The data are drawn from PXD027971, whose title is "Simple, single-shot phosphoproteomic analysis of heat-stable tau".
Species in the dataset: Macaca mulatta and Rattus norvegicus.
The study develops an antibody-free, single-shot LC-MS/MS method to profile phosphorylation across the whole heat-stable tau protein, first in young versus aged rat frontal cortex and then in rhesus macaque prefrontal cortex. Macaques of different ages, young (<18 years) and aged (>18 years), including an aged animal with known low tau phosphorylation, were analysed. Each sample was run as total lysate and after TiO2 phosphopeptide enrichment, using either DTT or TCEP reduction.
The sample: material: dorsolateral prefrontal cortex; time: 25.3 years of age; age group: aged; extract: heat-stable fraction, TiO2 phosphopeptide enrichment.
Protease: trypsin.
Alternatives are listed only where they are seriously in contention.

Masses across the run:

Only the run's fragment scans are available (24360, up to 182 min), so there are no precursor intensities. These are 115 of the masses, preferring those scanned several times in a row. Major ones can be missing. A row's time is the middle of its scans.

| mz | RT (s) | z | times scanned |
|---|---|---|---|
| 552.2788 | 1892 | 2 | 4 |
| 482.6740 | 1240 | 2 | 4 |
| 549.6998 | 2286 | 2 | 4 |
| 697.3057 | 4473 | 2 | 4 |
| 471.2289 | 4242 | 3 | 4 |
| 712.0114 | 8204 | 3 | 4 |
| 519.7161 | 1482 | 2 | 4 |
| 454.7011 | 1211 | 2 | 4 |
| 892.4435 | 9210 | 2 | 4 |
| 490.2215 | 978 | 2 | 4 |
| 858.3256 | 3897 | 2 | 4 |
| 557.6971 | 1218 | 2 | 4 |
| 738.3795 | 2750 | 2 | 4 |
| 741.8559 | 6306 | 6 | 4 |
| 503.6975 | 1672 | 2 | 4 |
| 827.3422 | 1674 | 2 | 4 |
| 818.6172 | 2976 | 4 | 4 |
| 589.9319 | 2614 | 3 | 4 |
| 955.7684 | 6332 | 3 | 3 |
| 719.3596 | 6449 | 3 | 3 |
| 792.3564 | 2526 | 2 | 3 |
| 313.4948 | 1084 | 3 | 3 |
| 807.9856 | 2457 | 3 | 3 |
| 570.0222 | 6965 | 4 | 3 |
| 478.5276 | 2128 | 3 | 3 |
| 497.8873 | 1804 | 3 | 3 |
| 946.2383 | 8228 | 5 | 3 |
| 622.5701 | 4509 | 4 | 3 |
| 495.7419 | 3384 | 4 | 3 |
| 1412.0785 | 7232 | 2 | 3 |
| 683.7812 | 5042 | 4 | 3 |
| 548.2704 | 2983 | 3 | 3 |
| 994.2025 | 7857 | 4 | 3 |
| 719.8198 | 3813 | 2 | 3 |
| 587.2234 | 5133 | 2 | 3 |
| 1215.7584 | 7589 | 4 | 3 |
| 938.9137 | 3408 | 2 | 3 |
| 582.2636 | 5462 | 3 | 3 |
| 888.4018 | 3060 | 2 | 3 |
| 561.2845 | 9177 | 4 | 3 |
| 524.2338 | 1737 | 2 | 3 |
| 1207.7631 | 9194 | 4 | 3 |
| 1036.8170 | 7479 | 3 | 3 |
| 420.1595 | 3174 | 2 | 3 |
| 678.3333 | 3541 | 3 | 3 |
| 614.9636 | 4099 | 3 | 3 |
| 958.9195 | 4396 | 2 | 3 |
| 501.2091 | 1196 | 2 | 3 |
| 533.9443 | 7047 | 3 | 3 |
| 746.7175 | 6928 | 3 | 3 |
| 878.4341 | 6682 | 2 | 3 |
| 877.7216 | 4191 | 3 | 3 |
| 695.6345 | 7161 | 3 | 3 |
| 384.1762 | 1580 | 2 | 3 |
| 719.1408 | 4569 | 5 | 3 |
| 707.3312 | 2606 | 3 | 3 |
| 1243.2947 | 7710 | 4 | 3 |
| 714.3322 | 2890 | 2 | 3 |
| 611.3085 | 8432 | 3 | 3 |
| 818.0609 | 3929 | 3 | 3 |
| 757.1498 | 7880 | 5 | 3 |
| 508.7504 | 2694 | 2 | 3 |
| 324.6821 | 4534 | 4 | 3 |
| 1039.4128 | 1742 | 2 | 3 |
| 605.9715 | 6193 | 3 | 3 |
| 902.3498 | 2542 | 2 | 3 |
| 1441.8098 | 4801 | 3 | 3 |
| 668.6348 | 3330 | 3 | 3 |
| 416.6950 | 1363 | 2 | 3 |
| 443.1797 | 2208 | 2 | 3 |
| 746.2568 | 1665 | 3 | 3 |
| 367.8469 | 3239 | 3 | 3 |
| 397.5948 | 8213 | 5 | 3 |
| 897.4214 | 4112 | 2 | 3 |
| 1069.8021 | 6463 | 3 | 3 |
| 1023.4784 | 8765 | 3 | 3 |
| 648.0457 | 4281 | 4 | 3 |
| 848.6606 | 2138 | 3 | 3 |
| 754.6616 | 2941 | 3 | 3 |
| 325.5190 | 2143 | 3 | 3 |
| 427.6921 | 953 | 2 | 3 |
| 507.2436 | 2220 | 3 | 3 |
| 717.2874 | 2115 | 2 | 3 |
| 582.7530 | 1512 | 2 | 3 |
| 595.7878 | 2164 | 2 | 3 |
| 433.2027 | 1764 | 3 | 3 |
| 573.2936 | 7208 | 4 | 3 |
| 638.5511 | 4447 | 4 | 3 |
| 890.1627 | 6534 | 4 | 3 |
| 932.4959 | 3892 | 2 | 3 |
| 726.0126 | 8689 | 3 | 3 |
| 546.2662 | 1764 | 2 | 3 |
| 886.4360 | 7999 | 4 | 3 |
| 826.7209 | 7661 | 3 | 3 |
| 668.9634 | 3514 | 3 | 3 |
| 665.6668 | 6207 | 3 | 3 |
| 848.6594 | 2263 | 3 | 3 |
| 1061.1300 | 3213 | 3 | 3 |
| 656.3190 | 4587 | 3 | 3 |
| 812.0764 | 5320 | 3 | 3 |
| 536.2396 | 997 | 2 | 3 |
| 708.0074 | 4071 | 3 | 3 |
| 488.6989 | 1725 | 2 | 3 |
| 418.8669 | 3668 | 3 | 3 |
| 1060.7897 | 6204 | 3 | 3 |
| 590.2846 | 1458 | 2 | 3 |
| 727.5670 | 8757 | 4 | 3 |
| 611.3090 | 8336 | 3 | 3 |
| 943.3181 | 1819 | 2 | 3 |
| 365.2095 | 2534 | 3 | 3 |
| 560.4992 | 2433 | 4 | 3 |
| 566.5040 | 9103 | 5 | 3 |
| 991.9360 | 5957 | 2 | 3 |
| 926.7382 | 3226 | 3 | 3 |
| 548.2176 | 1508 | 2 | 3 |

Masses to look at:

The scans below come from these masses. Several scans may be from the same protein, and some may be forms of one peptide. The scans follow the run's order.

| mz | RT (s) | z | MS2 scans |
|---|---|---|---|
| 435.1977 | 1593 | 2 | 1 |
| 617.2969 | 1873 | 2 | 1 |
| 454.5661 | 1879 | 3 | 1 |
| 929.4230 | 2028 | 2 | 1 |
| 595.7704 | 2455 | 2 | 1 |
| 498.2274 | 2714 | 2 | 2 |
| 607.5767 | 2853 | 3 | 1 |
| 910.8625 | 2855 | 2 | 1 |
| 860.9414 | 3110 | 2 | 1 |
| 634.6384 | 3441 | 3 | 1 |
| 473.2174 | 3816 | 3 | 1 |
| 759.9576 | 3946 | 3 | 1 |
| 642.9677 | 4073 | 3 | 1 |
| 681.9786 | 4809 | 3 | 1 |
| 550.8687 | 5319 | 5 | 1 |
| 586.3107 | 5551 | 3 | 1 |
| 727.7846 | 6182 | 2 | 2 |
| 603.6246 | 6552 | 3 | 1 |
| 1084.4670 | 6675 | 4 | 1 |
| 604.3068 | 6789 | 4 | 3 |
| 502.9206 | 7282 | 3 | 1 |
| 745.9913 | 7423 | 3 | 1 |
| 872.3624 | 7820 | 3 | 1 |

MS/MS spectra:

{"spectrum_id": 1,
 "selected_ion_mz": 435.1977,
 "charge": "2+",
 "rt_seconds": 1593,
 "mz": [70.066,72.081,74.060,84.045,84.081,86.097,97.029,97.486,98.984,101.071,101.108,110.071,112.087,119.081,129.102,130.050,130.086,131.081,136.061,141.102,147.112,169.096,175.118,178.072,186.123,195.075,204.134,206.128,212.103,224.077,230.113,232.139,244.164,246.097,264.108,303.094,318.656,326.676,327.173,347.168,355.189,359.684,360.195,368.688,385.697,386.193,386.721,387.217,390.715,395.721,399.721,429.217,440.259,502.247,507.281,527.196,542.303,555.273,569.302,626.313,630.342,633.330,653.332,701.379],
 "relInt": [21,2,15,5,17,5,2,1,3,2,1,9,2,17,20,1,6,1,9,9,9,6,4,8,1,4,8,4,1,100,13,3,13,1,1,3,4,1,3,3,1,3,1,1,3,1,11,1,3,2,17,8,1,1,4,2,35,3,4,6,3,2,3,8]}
Putative IDs:
1) TQLS[Phospho]QGR	likely
Assignments: 175.118 = y1; 232.139 = y2; 360.195 = y3; 527.196 = y4; 230.113 = b2; 429.217 = y4-H3PO4; 542.303 = y5-H3PO4; 212.103 = b2-H2O; 74.060 = a1; 84.045 = immonium Q-NH3; 86.097 = immonium L/I; 101.071 = immonium Q; 112.087 = immonium R-NH3

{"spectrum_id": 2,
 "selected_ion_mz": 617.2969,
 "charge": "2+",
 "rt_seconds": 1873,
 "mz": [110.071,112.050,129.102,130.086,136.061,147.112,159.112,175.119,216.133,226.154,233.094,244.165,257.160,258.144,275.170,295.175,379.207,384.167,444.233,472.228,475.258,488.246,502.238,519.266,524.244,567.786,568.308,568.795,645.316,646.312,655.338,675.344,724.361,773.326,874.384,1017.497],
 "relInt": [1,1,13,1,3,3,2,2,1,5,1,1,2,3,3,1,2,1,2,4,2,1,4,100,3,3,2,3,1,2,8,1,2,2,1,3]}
Putative IDs:
1) VSPKS[Phospho]PPADQK	very likely
Assignments: 147.112 = y1; 275.170 = y2; 655.338 = y6; 524.244 = y9^2; 129.102 = y1-H2O; 130.086 = y1-NH3; 257.160 = y2-H2O; 258.144 = y2-NH3; 724.361 = y7-H3PO4; 475.258 = y9-H3PO4^2; 159.112 = a2; 568.308 = p-H3PO4^2

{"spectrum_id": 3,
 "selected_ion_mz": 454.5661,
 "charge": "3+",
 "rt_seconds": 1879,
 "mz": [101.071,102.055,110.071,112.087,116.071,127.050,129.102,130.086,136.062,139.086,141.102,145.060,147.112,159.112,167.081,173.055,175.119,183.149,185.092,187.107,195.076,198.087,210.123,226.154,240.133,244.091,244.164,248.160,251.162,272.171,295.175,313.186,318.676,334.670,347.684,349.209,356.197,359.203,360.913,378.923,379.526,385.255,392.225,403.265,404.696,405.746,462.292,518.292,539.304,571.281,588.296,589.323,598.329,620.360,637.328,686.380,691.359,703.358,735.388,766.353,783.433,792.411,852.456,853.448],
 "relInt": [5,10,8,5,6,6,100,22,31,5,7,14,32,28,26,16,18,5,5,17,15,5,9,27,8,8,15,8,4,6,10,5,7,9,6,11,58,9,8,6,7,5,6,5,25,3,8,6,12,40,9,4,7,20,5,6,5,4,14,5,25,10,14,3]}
Against scan 2, the neutral mass is about 128.10 Da heavier. Shared peaks include that scan's y1. Moved by the same mass, divided by the ion's charge: scan 2's y2 to 403.265 (y3 here), y6 to 783.433 (y7 here), y9^2 to 588.296 (y10^2 here).
Putative IDs:
1) VSPKS[Phospho]PPADQKK	near certain
Assignments: 147.112 = y1; 403.265 = y3; 518.292 = y4; 589.323 = y5; 686.380 = y6; 783.433 = y7; 392.225 = y7^2; 588.296 = y10^2; 187.107 = b2; 129.102 = y1-H2O; 130.086 = y1-NH3; 385.255 = y3-H2O; 852.456 = y8-H3PO4; 539.304 = y10-H3PO4^2; 159.112 = a2; 295.175 = internal SPK-H2O; 313.186 = internal SPK; 637.328 = internal PPADQK; 101.071 = immonium Q

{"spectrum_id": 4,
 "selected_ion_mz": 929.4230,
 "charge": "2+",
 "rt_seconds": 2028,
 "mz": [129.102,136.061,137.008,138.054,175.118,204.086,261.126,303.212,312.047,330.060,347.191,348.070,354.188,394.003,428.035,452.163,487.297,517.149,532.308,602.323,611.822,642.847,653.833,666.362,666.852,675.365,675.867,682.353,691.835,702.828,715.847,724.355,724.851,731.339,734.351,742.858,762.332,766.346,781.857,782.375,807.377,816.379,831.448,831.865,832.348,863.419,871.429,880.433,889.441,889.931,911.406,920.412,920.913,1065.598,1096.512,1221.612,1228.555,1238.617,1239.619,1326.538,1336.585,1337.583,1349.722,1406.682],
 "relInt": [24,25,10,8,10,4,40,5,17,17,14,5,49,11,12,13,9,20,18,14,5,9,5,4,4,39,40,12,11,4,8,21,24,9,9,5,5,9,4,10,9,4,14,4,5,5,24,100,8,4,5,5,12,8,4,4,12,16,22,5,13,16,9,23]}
Putative IDs:
1) GRAS[Phospho]PGGVSTSSSDGKAEK	very likely
Assignments: 347.191 = y3; 532.308 = y5; 1096.512 = y11; 1406.682 = y15; 452.163 = b4; 762.332 = b8; 1326.538 = b14; 129.102 = y1-H2O; 354.188 = b4-H3PO4; 832.348 = b9-NH3; 1228.555 = b14-H3PO4; 742.858 = b17-H3PO4^2; 807.377 = b18-H3PO4^2; 880.433 = p-H3PO4^2; 920.412 = p-H2O^2; 920.913 = p-NH3^2

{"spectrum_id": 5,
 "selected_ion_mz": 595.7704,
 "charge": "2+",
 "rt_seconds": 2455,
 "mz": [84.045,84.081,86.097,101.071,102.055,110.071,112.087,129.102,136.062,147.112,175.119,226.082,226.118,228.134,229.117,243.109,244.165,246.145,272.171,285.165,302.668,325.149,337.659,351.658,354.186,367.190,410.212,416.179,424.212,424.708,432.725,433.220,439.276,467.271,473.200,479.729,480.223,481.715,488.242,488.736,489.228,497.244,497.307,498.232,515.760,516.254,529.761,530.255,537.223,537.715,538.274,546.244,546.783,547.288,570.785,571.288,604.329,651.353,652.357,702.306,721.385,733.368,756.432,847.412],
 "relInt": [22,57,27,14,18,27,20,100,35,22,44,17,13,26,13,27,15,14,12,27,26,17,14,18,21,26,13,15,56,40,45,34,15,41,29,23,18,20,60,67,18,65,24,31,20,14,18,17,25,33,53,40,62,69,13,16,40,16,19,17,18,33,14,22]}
Putative IDs:
1) RQS[Phospho]LHENQV	near certain
Assignments: 246.145 = y2; 489.228 = y4; 285.165 = b2; 702.306 = b5; 351.658 = b5^2; 416.179 = b6^2; 473.200 = b7^2; 537.223 = b8^2; 228.134 = y2-H2O; 229.117 = y2-NH3; 354.186 = b3-H3PO4; 467.271 = b4-H3PO4; 604.329 = b5-H3PO4; 302.668 = b5-H3PO4^2; 733.368 = b6-H3PO4; 367.190 = b6-H3PO4^2; 847.412 = b7-H3PO4; 424.212 = b7-H3PO4^2; 488.242 = b8-H3PO4^2; 546.783 = p-H3PO4^2; 84.045 = immonium E-H2O; 86.097 = immonium L/I; 101.071 = immonium Q; 102.055 = immonium E; 110.071 = immonium H; 112.087 = immonium R-NH3; 547.288 = p-H3PO4^2 M+1

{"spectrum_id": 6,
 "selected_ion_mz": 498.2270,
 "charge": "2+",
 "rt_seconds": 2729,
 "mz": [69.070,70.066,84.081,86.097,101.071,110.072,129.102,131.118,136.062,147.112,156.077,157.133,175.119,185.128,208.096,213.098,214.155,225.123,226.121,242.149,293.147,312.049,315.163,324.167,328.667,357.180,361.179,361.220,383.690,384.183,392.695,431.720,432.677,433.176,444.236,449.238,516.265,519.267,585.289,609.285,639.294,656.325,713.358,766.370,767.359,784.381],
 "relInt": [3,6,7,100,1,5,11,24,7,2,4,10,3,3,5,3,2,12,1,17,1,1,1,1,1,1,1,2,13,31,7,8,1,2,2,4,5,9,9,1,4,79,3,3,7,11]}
Putative IDs: none found

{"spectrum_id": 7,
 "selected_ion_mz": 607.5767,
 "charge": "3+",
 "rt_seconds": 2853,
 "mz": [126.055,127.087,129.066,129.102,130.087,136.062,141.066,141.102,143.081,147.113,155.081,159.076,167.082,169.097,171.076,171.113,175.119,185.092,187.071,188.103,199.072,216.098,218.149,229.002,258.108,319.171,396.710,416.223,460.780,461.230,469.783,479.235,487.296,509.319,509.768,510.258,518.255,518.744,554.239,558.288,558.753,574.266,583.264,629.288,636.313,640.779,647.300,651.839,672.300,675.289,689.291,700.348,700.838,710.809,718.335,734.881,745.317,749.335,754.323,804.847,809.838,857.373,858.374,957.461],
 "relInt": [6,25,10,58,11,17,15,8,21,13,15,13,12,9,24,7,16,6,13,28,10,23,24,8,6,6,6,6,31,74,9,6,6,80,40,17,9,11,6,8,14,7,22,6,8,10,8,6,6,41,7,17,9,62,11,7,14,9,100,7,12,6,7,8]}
Putative IDs:
1) NTSAS[Phospho]DEDERMSVGSR	near certain
Assignments: 175.119 = y1; 319.171 = y3; 636.313 = y6; 396.710 = y7^2; 461.230 = y8^2; 518.744 = y9^2; 583.264 = y10^2; 640.779 = y11^2; 216.098 = b2; 574.266 = y10-H2O^2; 675.289 = y12-H3PO4^2; 710.809 = y13-H3PO4^2; 754.323 = y14-H3PO4^2; 804.847 = y15-H3PO4^2; 199.072 = b2-NH3; 188.103 = a2

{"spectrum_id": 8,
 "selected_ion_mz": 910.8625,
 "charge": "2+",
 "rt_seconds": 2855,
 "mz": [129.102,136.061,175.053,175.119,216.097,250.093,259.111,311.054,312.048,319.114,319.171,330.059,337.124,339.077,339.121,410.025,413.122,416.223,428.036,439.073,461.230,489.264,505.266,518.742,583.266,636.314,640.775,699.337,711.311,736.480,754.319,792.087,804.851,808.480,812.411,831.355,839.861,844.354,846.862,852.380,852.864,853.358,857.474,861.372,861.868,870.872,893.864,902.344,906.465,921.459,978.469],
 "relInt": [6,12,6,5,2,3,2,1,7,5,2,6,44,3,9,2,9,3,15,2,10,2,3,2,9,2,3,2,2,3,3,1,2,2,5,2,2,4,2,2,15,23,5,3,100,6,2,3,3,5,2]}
Same neutral mass as scan 7, in a different charge state and at about the same time. Shared peaks include scan 7's b2, y1, y3, y6, y8^2, y9^2, y10^2 and y11^2.
Putative IDs:
1) NTSAS[Phospho]DEDERMSVGSR	toss-up
2) NTS[Phospho]ASDEDERMSVGSR	long shot
Same sequence; the site is what is uncertain.
Assignments, taking the likeliest candidate: 175.119 = y1; 319.171 = y3; 505.266 = y5; 636.314 = y6; 921.459 = y8; 461.230 = y8^2; 518.742 = y9^2; 583.266 = y10^2; 640.775 = y11^2; 216.097 = b2; 754.319 = y14-H3PO4^2; 804.851 = y15-H3PO4^2; 861.868 = p-H3PO4^2; 902.344 = p-NH3^2

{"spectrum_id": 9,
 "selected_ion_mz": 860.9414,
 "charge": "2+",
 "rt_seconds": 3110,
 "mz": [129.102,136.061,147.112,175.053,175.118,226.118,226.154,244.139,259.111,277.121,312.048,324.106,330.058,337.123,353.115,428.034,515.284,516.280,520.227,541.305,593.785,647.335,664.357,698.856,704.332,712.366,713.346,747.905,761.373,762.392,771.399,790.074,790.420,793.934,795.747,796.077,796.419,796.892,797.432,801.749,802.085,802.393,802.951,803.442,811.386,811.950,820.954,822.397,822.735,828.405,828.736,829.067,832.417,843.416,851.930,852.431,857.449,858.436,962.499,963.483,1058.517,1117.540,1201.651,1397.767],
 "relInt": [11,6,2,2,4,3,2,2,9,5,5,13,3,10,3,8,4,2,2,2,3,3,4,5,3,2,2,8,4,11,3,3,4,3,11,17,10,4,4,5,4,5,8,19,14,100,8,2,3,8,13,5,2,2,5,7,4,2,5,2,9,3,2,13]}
Putative IDs:
1) RS[Phospho]PVSTRPLPSTSQK	very likely
Assignments: 147.112 = y1; 647.335 = y6; 1201.651 = y11; 1397.767 = y13; 324.106 = b2; 520.227 = b4; 129.102 = y1-H2O; 811.950 = p-H3PO4^2; 851.930 = p-H2O^2; 852.431 = p-NH3^2; 541.305 = internal PVSTR

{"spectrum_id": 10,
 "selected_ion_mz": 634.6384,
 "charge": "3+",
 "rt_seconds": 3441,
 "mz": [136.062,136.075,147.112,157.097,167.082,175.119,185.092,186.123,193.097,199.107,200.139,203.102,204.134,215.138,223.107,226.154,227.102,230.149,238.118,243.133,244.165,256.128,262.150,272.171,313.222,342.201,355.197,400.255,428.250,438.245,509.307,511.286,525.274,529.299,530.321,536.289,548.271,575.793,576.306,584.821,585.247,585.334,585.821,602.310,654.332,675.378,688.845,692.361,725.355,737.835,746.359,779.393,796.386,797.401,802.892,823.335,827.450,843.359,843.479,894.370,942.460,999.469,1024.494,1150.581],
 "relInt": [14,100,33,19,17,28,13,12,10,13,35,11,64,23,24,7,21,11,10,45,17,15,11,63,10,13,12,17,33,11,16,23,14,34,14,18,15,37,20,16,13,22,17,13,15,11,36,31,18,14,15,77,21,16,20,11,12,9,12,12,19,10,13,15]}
Putative IDs:
1) AKLDPEPEKAAESPS[Phospho]PR	very likely
2) AKLDPEPEKAAES[Phospho]PSPR	long shot
Same sequence; the site is what is uncertain.
Assignments, taking the likeliest candidate: 175.119 = y1; 272.171 = y2; 823.335 = y7; 894.370 = y8; 737.835 = y13^2; 200.139 = b2; 313.222 = b3; 428.250 = b4; 438.245 = y4-H3PO4; 525.274 = y5-H3PO4; 725.355 = y7-H3PO4; 796.386 = y8-H3PO4; 1150.581 = y11-H3PO4; 575.793 = y11-H3PO4^2; 688.845 = y13-H3PO4^2; 746.359 = y14-H3PO4^2; 802.892 = y15-H3PO4^2; 400.255 = a4; 355.197 = internal PEK

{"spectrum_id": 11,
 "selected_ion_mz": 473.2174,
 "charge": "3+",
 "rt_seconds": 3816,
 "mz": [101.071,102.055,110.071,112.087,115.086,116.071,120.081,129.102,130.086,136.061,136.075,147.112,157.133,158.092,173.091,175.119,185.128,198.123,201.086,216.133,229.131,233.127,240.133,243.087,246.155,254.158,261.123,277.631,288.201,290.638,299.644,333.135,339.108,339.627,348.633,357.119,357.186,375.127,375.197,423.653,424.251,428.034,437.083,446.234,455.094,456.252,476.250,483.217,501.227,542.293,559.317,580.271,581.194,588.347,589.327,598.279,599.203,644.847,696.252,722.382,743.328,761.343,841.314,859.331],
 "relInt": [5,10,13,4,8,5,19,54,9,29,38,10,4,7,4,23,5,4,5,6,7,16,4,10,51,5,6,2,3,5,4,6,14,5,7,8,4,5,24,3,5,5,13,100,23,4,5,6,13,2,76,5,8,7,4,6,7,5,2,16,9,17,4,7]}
Putative IDs:
1) SKS[Phospho]DTPYLAEAR	toss-up
2) SKSDT[Phospho]PYLAEAR	long shot
3) S[Phospho]KSDTPYLAEAR	long shot
Same sequence; the site is what is uncertain.
Assignments, taking the likeliest candidate: 175.119 = y1; 246.155 = y2; 375.197 = y3; 446.234 = y4; 559.317 = y5; 722.382 = y6; 216.133 = b2; 599.203 = b5; 696.252 = b6; 348.633 = b6^2; 158.092 = y1-NH3; 229.131 = y2-NH3; 357.186 = y3-H2O; 542.293 = y5-NH3; 198.123 = b2-H2O; 501.227 = b5-H3PO4; 581.194 = b5-H2O; 598.279 = b6-H3PO4; 299.644 = b6-H3PO4^2; 339.627 = b6-H2O^2; 761.343 = b7-H3PO4; 841.314 = b7-H2O; 157.133 = internal LA-CO; 173.091 = internal AE-CO; 185.128 = internal LA; 201.086 = internal AE; 233.127 = internal PY-CO; 261.123 = internal PY; 102.055 = immonium E; 112.087 = immonium R-NH3; 136.075 = immonium Y

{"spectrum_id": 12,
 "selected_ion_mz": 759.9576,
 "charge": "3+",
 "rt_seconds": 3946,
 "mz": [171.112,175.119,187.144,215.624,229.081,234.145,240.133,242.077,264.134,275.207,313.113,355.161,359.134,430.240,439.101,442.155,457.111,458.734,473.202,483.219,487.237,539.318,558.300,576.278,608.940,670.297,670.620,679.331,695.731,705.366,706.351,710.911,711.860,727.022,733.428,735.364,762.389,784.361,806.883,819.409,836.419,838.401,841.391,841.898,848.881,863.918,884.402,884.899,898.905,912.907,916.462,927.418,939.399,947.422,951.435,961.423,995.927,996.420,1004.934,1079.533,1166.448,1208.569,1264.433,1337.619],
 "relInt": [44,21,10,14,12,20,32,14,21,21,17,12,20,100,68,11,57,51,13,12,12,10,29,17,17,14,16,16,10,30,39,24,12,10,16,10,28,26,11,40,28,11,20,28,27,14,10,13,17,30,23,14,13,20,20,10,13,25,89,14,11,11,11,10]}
Putative IDs:
1) [Acetyl]-ADGDS[Phospho]GS[Phospho]ERGGGGGPGGFQPASR	near certain
Assignments: 175.119 = y1; 430.240 = y4; 215.624 = y4^2; 558.300 = y5; 705.366 = y6; 762.389 = y7; 819.409 = y8; 916.462 = y9; 458.734 = y9^2; 679.331 = y15^2; 229.081 = b2; 806.883 = y18-H3PO4^2

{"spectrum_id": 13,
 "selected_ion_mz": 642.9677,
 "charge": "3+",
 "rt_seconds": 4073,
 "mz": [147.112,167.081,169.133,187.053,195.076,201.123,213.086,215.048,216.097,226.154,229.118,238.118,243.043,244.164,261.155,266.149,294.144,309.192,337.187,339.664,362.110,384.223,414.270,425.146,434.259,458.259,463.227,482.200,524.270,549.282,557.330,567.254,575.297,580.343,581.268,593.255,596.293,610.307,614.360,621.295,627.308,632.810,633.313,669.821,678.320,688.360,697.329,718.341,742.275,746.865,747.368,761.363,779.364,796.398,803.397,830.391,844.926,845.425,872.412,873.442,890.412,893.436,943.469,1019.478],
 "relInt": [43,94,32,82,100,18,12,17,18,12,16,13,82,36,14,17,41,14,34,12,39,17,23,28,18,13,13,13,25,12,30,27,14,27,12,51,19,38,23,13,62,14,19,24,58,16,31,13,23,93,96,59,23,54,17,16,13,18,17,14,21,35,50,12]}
Putative IDs:
1) AS[Phospho]PVVEDRPEKDFTEK	near certain
Assignments: 147.112 = y1; 524.270 = y4; 575.297 = y9^2; 632.810 = y10^2; 697.329 = y11^2; 746.865 = y12^2; 796.398 = y13^2; 844.926 = y14^2; 238.118 = b3-H3PO4; 337.187 = b4-H3PO4; 610.307 = p-H3PO4^3; 633.313 = y10^2 M+1; 747.368 = y12^2 M+1; 845.425 = y14^2 M+1

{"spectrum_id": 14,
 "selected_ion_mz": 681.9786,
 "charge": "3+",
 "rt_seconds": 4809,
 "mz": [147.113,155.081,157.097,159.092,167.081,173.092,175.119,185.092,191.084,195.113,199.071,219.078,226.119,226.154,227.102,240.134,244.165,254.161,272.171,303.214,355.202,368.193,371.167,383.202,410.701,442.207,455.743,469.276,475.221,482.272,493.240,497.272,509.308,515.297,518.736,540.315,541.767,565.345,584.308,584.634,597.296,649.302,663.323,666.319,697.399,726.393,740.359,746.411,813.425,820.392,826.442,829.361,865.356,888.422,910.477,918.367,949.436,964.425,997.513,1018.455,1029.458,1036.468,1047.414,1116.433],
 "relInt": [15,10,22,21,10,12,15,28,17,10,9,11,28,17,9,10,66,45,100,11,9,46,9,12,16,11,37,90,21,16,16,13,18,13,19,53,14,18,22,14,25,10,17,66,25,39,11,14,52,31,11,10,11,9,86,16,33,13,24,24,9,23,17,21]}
Putative IDs:
1) RPEVDS[Phospho]PGESPSWAPQPK	near certain
Assignments: 147.113 = y1; 244.165 = y2; 469.276 = y4; 540.315 = y5; 726.393 = y6; 813.425 = y7; 910.477 = y8; 455.743 = y8^2; 997.513 = y9; 254.161 = b2; 383.202 = b3; 482.272 = b4; 597.296 = b5; 918.367 = b8; 1047.414 = b9; 226.154 = y2-H2O; 666.319 = b6-H3PO4; 820.392 = b8-H3PO4; 410.701 = b8-H3PO4^2; 949.436 = b9-H3PO4; 475.221 = b9-H3PO4^2; 1036.468 = b10-H3PO4; 1116.433 = b10-H2O; 518.736 = b10-H3PO4^2; 155.081 = internal PG; 157.097 = internal SP-CO; 167.081 = internal SP-H2O; 185.092 = internal SP; 226.119 = internal PQ; 227.102 = internal PE; 442.207 = internal PSWA; 159.092 = immonium W

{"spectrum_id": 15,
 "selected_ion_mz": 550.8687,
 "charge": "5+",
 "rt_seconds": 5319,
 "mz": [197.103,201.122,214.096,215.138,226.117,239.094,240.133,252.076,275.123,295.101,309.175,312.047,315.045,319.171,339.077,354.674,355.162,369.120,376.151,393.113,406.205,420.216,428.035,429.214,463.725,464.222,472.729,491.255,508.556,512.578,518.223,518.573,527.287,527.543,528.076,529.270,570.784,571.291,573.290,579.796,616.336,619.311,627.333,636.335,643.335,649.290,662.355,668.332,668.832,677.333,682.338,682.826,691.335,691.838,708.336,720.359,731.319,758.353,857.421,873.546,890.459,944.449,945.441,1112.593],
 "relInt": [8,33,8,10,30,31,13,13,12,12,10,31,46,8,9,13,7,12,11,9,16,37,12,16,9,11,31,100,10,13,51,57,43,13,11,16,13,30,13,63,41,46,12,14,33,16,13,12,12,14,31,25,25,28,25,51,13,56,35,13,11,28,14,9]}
Putative IDs:
1) EKDRQS[Phospho]PLHGNHITISHTQATGSR	very likely
Assignments: 319.171 = y3; 420.216 = y4; 491.255 = y5; 619.311 = y6; 720.359 = y7; 857.421 = y8; 429.214 = y8^2; 944.449 = y9; 472.729 = y9^2; 579.796 = y11^2; 636.335 = y12^2; 529.270 = b4; 463.725 = y9-H2O^2; 570.784 = y11-H2O^2; 627.333 = y12-H2O^2; 240.133 = b2-H2O; 355.162 = b3-H2O; 691.335 = b12-H3PO4^2; 731.319 = b12-H2O^2; 393.113 = internal QS[Phospho]P; 691.838 = b12-H3PO4^2 M+1

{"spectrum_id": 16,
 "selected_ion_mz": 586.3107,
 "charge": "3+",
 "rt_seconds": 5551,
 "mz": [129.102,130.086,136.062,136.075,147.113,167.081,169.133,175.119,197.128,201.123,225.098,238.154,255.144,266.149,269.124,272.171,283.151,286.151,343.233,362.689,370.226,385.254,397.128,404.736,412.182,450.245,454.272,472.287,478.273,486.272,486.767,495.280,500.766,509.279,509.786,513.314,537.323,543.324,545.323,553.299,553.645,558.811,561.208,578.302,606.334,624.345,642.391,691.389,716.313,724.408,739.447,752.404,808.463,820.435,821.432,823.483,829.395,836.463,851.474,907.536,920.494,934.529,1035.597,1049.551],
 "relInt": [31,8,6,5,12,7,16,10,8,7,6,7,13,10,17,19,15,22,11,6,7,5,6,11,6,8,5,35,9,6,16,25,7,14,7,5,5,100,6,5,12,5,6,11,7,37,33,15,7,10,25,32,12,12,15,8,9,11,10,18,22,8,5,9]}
Putative IDs:
1) ERPLQQVS[Phospho]PVASIPR	near certain
Assignments: 175.119 = y1; 272.171 = y2; 385.254 = y3; 472.287 = y4; 543.324 = y5; 642.391 = y6; 739.447 = y7; 370.226 = y7^2; 286.151 = b2; 624.345 = b5; 752.404 = b6; 851.474 = b7; 255.144 = y2-NH3; 454.272 = y4-H2O; 808.463 = y8-H3PO4; 404.736 = y8-H3PO4^2; 907.536 = y9-H3PO4; 1035.597 = y10-H3PO4; 269.124 = b2-NH3; 478.273 = b4-H2O; 606.334 = b5-H2O; 920.494 = b8-H3PO4; 509.279 = b9-H3PO4^2; 558.811 = b10-H3PO4^2; 724.408 = a6; 823.483 = a7; 553.645 = p-H3PO4^3; 169.133 = internal PV-CO; 197.128 = internal PV; 201.123 = internal SI

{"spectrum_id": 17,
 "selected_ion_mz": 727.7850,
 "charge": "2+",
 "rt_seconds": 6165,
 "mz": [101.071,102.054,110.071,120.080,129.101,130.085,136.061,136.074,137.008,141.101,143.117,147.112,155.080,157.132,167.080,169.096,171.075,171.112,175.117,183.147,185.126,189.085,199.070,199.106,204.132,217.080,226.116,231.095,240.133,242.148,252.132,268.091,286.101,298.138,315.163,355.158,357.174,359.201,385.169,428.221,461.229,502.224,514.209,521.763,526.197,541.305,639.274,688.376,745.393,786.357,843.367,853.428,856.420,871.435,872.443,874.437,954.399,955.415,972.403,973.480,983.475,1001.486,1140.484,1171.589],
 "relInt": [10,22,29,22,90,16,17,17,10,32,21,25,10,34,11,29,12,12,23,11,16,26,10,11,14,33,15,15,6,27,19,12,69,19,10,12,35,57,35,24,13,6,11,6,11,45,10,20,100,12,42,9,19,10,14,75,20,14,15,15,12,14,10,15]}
Putative IDs:
1) SES[Phospho]VEGFLS[Phospho]PSR	near certain
Assignments: 175.117 = y1; 359.201 = y3; 526.197 = y4; 639.274 = y5; 786.357 = y6; 843.367 = y7; 972.403 = y8; 217.080 = b2; 428.221 = y4-H3PO4; 541.305 = y5-H3PO4; 688.376 = y6-H3PO4; 745.393 = y7-H3PO4; 874.437 = y8-H3PO4; 954.399 = y8-H2O; 1140.484 = y10-H3PO4; 199.070 = b2-H2O; 286.101 = b3-H3PO4; 385.169 = b4-H3PO4; 514.209 = b5-H3PO4; 189.085 = a2; 102.054 = immonium E; 120.080 = immonium F

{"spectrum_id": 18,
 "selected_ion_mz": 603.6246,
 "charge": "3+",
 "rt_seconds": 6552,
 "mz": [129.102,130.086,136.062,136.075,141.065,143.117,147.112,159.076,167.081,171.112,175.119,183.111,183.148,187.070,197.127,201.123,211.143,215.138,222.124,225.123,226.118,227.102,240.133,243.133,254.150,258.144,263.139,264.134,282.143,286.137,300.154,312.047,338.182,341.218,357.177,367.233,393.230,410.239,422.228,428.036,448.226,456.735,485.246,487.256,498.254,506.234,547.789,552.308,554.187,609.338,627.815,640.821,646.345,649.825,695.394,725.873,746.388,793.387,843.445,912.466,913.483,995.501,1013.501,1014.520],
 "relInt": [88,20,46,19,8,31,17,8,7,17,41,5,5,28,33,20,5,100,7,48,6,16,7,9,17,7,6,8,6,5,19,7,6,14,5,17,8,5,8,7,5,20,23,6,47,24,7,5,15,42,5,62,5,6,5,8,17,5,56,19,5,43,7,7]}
Putative IDs:
1) ELGLGEVTS[Phospho]PHGTLYR	near certain
Assignments: 175.119 = y1; 338.182 = y2; 552.308 = y4; 609.338 = y5; 746.388 = y6; 843.445 = y7; 422.228 = y7^2; 243.133 = b2; 300.154 = b3; 912.466 = y8-H3PO4; 456.735 = y8-H3PO4^2; 1013.501 = y9-H3PO4; 649.825 = y12-H3PO4^2; 225.123 = b2-H2O; 282.143 = b3-H2O; 215.138 = a2; 286.137 = internal GEV; 341.218 = internal LGLG; 357.177 = internal GLGE; 136.075 = immonium Y

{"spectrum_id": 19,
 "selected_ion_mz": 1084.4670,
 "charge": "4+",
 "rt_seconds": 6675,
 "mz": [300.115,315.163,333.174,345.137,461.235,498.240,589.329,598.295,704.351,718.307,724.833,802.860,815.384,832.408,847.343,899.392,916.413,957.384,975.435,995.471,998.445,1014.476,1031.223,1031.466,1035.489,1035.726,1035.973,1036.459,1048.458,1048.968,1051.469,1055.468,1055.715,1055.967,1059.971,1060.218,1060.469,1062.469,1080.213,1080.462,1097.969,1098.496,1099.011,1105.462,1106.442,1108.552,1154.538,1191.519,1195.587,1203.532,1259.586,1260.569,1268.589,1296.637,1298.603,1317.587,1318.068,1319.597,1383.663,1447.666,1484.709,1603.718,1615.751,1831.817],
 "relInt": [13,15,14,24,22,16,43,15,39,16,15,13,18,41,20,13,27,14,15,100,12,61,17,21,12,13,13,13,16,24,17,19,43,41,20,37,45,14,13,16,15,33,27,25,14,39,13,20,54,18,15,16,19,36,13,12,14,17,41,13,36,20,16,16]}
Putative IDs: unknown

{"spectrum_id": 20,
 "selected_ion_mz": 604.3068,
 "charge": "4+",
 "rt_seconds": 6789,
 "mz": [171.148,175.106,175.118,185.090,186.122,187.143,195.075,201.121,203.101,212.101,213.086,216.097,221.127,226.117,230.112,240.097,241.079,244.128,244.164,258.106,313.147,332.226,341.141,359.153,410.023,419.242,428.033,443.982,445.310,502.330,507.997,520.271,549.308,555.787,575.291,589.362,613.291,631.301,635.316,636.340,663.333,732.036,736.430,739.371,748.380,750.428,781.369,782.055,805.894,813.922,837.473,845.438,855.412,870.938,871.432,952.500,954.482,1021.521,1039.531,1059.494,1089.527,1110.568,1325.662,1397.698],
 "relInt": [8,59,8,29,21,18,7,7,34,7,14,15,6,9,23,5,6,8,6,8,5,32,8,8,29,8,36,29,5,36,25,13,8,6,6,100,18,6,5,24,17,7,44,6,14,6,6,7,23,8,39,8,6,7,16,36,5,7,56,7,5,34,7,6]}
Putative IDs:
1) TTQETIDKTASQASDTFSGIGKK	near certain
Assignments: 332.226 = y3; 445.310 = y4; 502.330 = y5; 589.362 = y6; 736.430 = y7; 837.473 = y8; 419.242 = y8^2; 952.500 = y9; 1039.531 = y10; 520.271 = y10^2; 1110.568 = y11; 555.787 = y11^2; 1325.662 = y13; 663.333 = y13^2; 870.938 = y17^2; 203.101 = b2; 1089.527 = b10; 1021.521 = y10-H2O; 185.090 = b2-H2O; 313.147 = b3-H2O; 175.106 = a2; 186.122 = internal GK; 212.101 = internal TQ-H2O; 216.097 = internal SQ; 230.112 = internal TQ; 240.097 = internal QE-H2O; 244.128 = internal DK; 258.106 = internal QE; 341.141 = internal TQE-H2O; 359.153 = internal TQE

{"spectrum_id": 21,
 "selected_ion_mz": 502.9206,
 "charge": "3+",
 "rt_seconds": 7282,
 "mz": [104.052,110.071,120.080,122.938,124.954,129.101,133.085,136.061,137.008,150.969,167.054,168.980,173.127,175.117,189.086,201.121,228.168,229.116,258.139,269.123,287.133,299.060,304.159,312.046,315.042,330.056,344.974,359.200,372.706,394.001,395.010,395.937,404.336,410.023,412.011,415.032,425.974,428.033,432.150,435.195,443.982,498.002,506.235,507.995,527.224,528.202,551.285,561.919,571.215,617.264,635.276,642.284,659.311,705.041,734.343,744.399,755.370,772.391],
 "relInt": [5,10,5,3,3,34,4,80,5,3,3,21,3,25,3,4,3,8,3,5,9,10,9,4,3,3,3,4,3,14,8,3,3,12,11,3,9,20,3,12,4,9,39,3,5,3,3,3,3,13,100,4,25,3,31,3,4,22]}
Putative IDs: unassigned

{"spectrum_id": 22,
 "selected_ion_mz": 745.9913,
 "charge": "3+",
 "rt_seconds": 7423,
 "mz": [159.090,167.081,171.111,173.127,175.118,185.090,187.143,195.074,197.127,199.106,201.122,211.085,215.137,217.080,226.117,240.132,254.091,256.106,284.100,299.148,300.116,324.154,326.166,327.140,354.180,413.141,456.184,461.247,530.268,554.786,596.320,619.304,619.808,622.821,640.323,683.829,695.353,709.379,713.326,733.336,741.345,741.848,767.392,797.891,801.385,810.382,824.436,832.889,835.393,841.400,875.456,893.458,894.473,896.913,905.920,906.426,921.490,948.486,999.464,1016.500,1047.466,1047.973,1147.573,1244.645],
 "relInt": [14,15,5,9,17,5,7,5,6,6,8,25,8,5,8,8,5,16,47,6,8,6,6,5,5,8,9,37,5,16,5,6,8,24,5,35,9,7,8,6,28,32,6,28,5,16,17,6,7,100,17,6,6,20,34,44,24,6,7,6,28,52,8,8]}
Putative IDs:
1) AS[Phospho]WESLDEEWRAPQAHSR isolated at M+1	near certain
Assignments: 175.118 = y1; 695.353 = y6; 554.786 = y9^2; 619.304 = y10^2; 683.829 = y11^2; 741.345 = y12^2; 797.891 = y13^2; 841.400 = y14^2; 905.920 = y15^2; 832.889 = y14-NH3^2; 896.913 = y15-H2O^2; 327.140 = b3-H3PO4; 456.184 = b4-H3PO4; 159.090 = immonium W; 619.808 = y10^2 M+1; 741.848 = y12^2 M+1; 906.426 = y15^2 M+1

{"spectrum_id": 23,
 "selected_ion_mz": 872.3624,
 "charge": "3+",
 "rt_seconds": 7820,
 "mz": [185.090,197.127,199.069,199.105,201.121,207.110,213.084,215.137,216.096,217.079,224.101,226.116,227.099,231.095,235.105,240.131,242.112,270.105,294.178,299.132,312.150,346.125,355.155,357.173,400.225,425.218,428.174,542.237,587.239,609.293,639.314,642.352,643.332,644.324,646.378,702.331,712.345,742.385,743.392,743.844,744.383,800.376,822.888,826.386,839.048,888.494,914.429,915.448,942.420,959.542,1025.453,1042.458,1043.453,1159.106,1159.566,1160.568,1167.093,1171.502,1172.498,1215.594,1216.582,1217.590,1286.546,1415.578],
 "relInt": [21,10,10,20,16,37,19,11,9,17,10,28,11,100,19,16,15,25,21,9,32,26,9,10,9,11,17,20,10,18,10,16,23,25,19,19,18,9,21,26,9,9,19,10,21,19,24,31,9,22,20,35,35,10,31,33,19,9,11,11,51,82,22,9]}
Putative IDs:
1) FSESESRS[Phospho]PLEDETDNTWMFK	toss-up
2) FSES[Phospho]ESRSPLEDETDNTWMFK	long shot
3) FSESES[Phospho]RSPLEDETDNTWMFK	long shot
Same sequence; the site is what is uncertain.
Assignments, taking the likeliest candidate: 294.178 = y2; 425.218 = y3; 712.345 = y5; 826.386 = y6; 1042.458 = y8; 1171.502 = y9; 1286.546 = y10; 1415.578 = y11; 235.105 = b2; 207.110 = a2; 1043.453 = y8 M+1; 1172.498 = y9 M+1

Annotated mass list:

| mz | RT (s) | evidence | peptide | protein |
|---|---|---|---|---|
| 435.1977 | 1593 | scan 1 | TQLS[Phospho]QGR (uncertain) | LSM14A, if the peptide is right |
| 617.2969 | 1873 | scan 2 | VSPKS[Phospho]PPADQK | KIAA1671 (A0A1D5RCE7) |
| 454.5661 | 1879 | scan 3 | VSPKS[Phospho]PPADQKK | KIAA1671 (A0A1D5RCE7) |
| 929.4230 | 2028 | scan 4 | GRAS[Phospho]PGGVSTSSSDGKAEK | Atn1 |
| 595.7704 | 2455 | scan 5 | RQS[Phospho]LHENQV | KIAA1671 (A0A1D5RCE7) |
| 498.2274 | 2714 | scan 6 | not assigned | - |
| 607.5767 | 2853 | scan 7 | NTSAS[Phospho]DEDERMSVGSR | LRRFIP1 |
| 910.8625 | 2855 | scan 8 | NTSAS[Phospho]DEDERMSVGSR (site uncertain) | LRRFIP1 |
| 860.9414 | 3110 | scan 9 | RS[Phospho]PVSTRPLPSTSQK | LSM14A |
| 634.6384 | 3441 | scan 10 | AKLDPEPEKAAESPS[Phospho]PR (site uncertain) | KIAA1671 (A0A1D5RCE7) |
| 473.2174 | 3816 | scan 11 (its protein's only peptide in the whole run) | SKS[Phospho]DTPYLAEAR (site uncertain) | Phactr1 (rests on one peptide) |
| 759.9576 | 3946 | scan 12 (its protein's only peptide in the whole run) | [Acetyl]-ADGDS[Phospho]GS[Phospho]ERGGGGGPGGFQPASR | PURB (rests on one peptide) |
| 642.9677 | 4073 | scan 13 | AS[Phospho]PVVEDRPEKDFTEK | a variant or close relative of LRRFIP1 |
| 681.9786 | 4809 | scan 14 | RPEVDS[Phospho]PGESPSWAPQPK | KIAA1671 (A0A1D5RCE7) |
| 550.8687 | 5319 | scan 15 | EKDRQS[Phospho]PLHGNHITISHTQATGSR | GLCCI1 |
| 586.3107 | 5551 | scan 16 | ERPLQQVS[Phospho]PVASIPR | a variant or close relative of KIAA1671 (A0A1D5RCE7) |
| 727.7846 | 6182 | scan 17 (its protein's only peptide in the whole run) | SES[Phospho]VEGFLS[Phospho]PSR | CAMSAP2 (rests on one peptide) |
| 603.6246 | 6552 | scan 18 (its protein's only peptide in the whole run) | ELGLGEVTS[Phospho]PHGTLYR | TENM4 (rests on one peptide) |
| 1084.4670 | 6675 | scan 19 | not assigned | - |
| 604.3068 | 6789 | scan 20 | TTQETIDKTASQASDTFSGIGKK | C10orf116 |
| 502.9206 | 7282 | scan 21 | not assigned | - |
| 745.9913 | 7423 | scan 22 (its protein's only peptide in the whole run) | AS[Phospho]WESLDEEWRAPQAHSR isolated at M+1 | CDC42EP1 (rests on one peptide) |
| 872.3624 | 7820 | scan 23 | FSESESRS[Phospho]PLEDETDNTWMFK (site uncertain) | KIAA1671 (A0A1D5RCE7) |

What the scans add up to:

- Scans 2, 3, 5, 10, 14, 16 and 23: 7 peptides of KIAA1671 (KIAA1671, A0A1D5RCE7) or of its close relatives.
- Scans 7, 8 and 13: 2 peptides of LRR binding FLII interacting protein 1 (LRRFIP1, A0A5F8A9S6) or of its close relatives.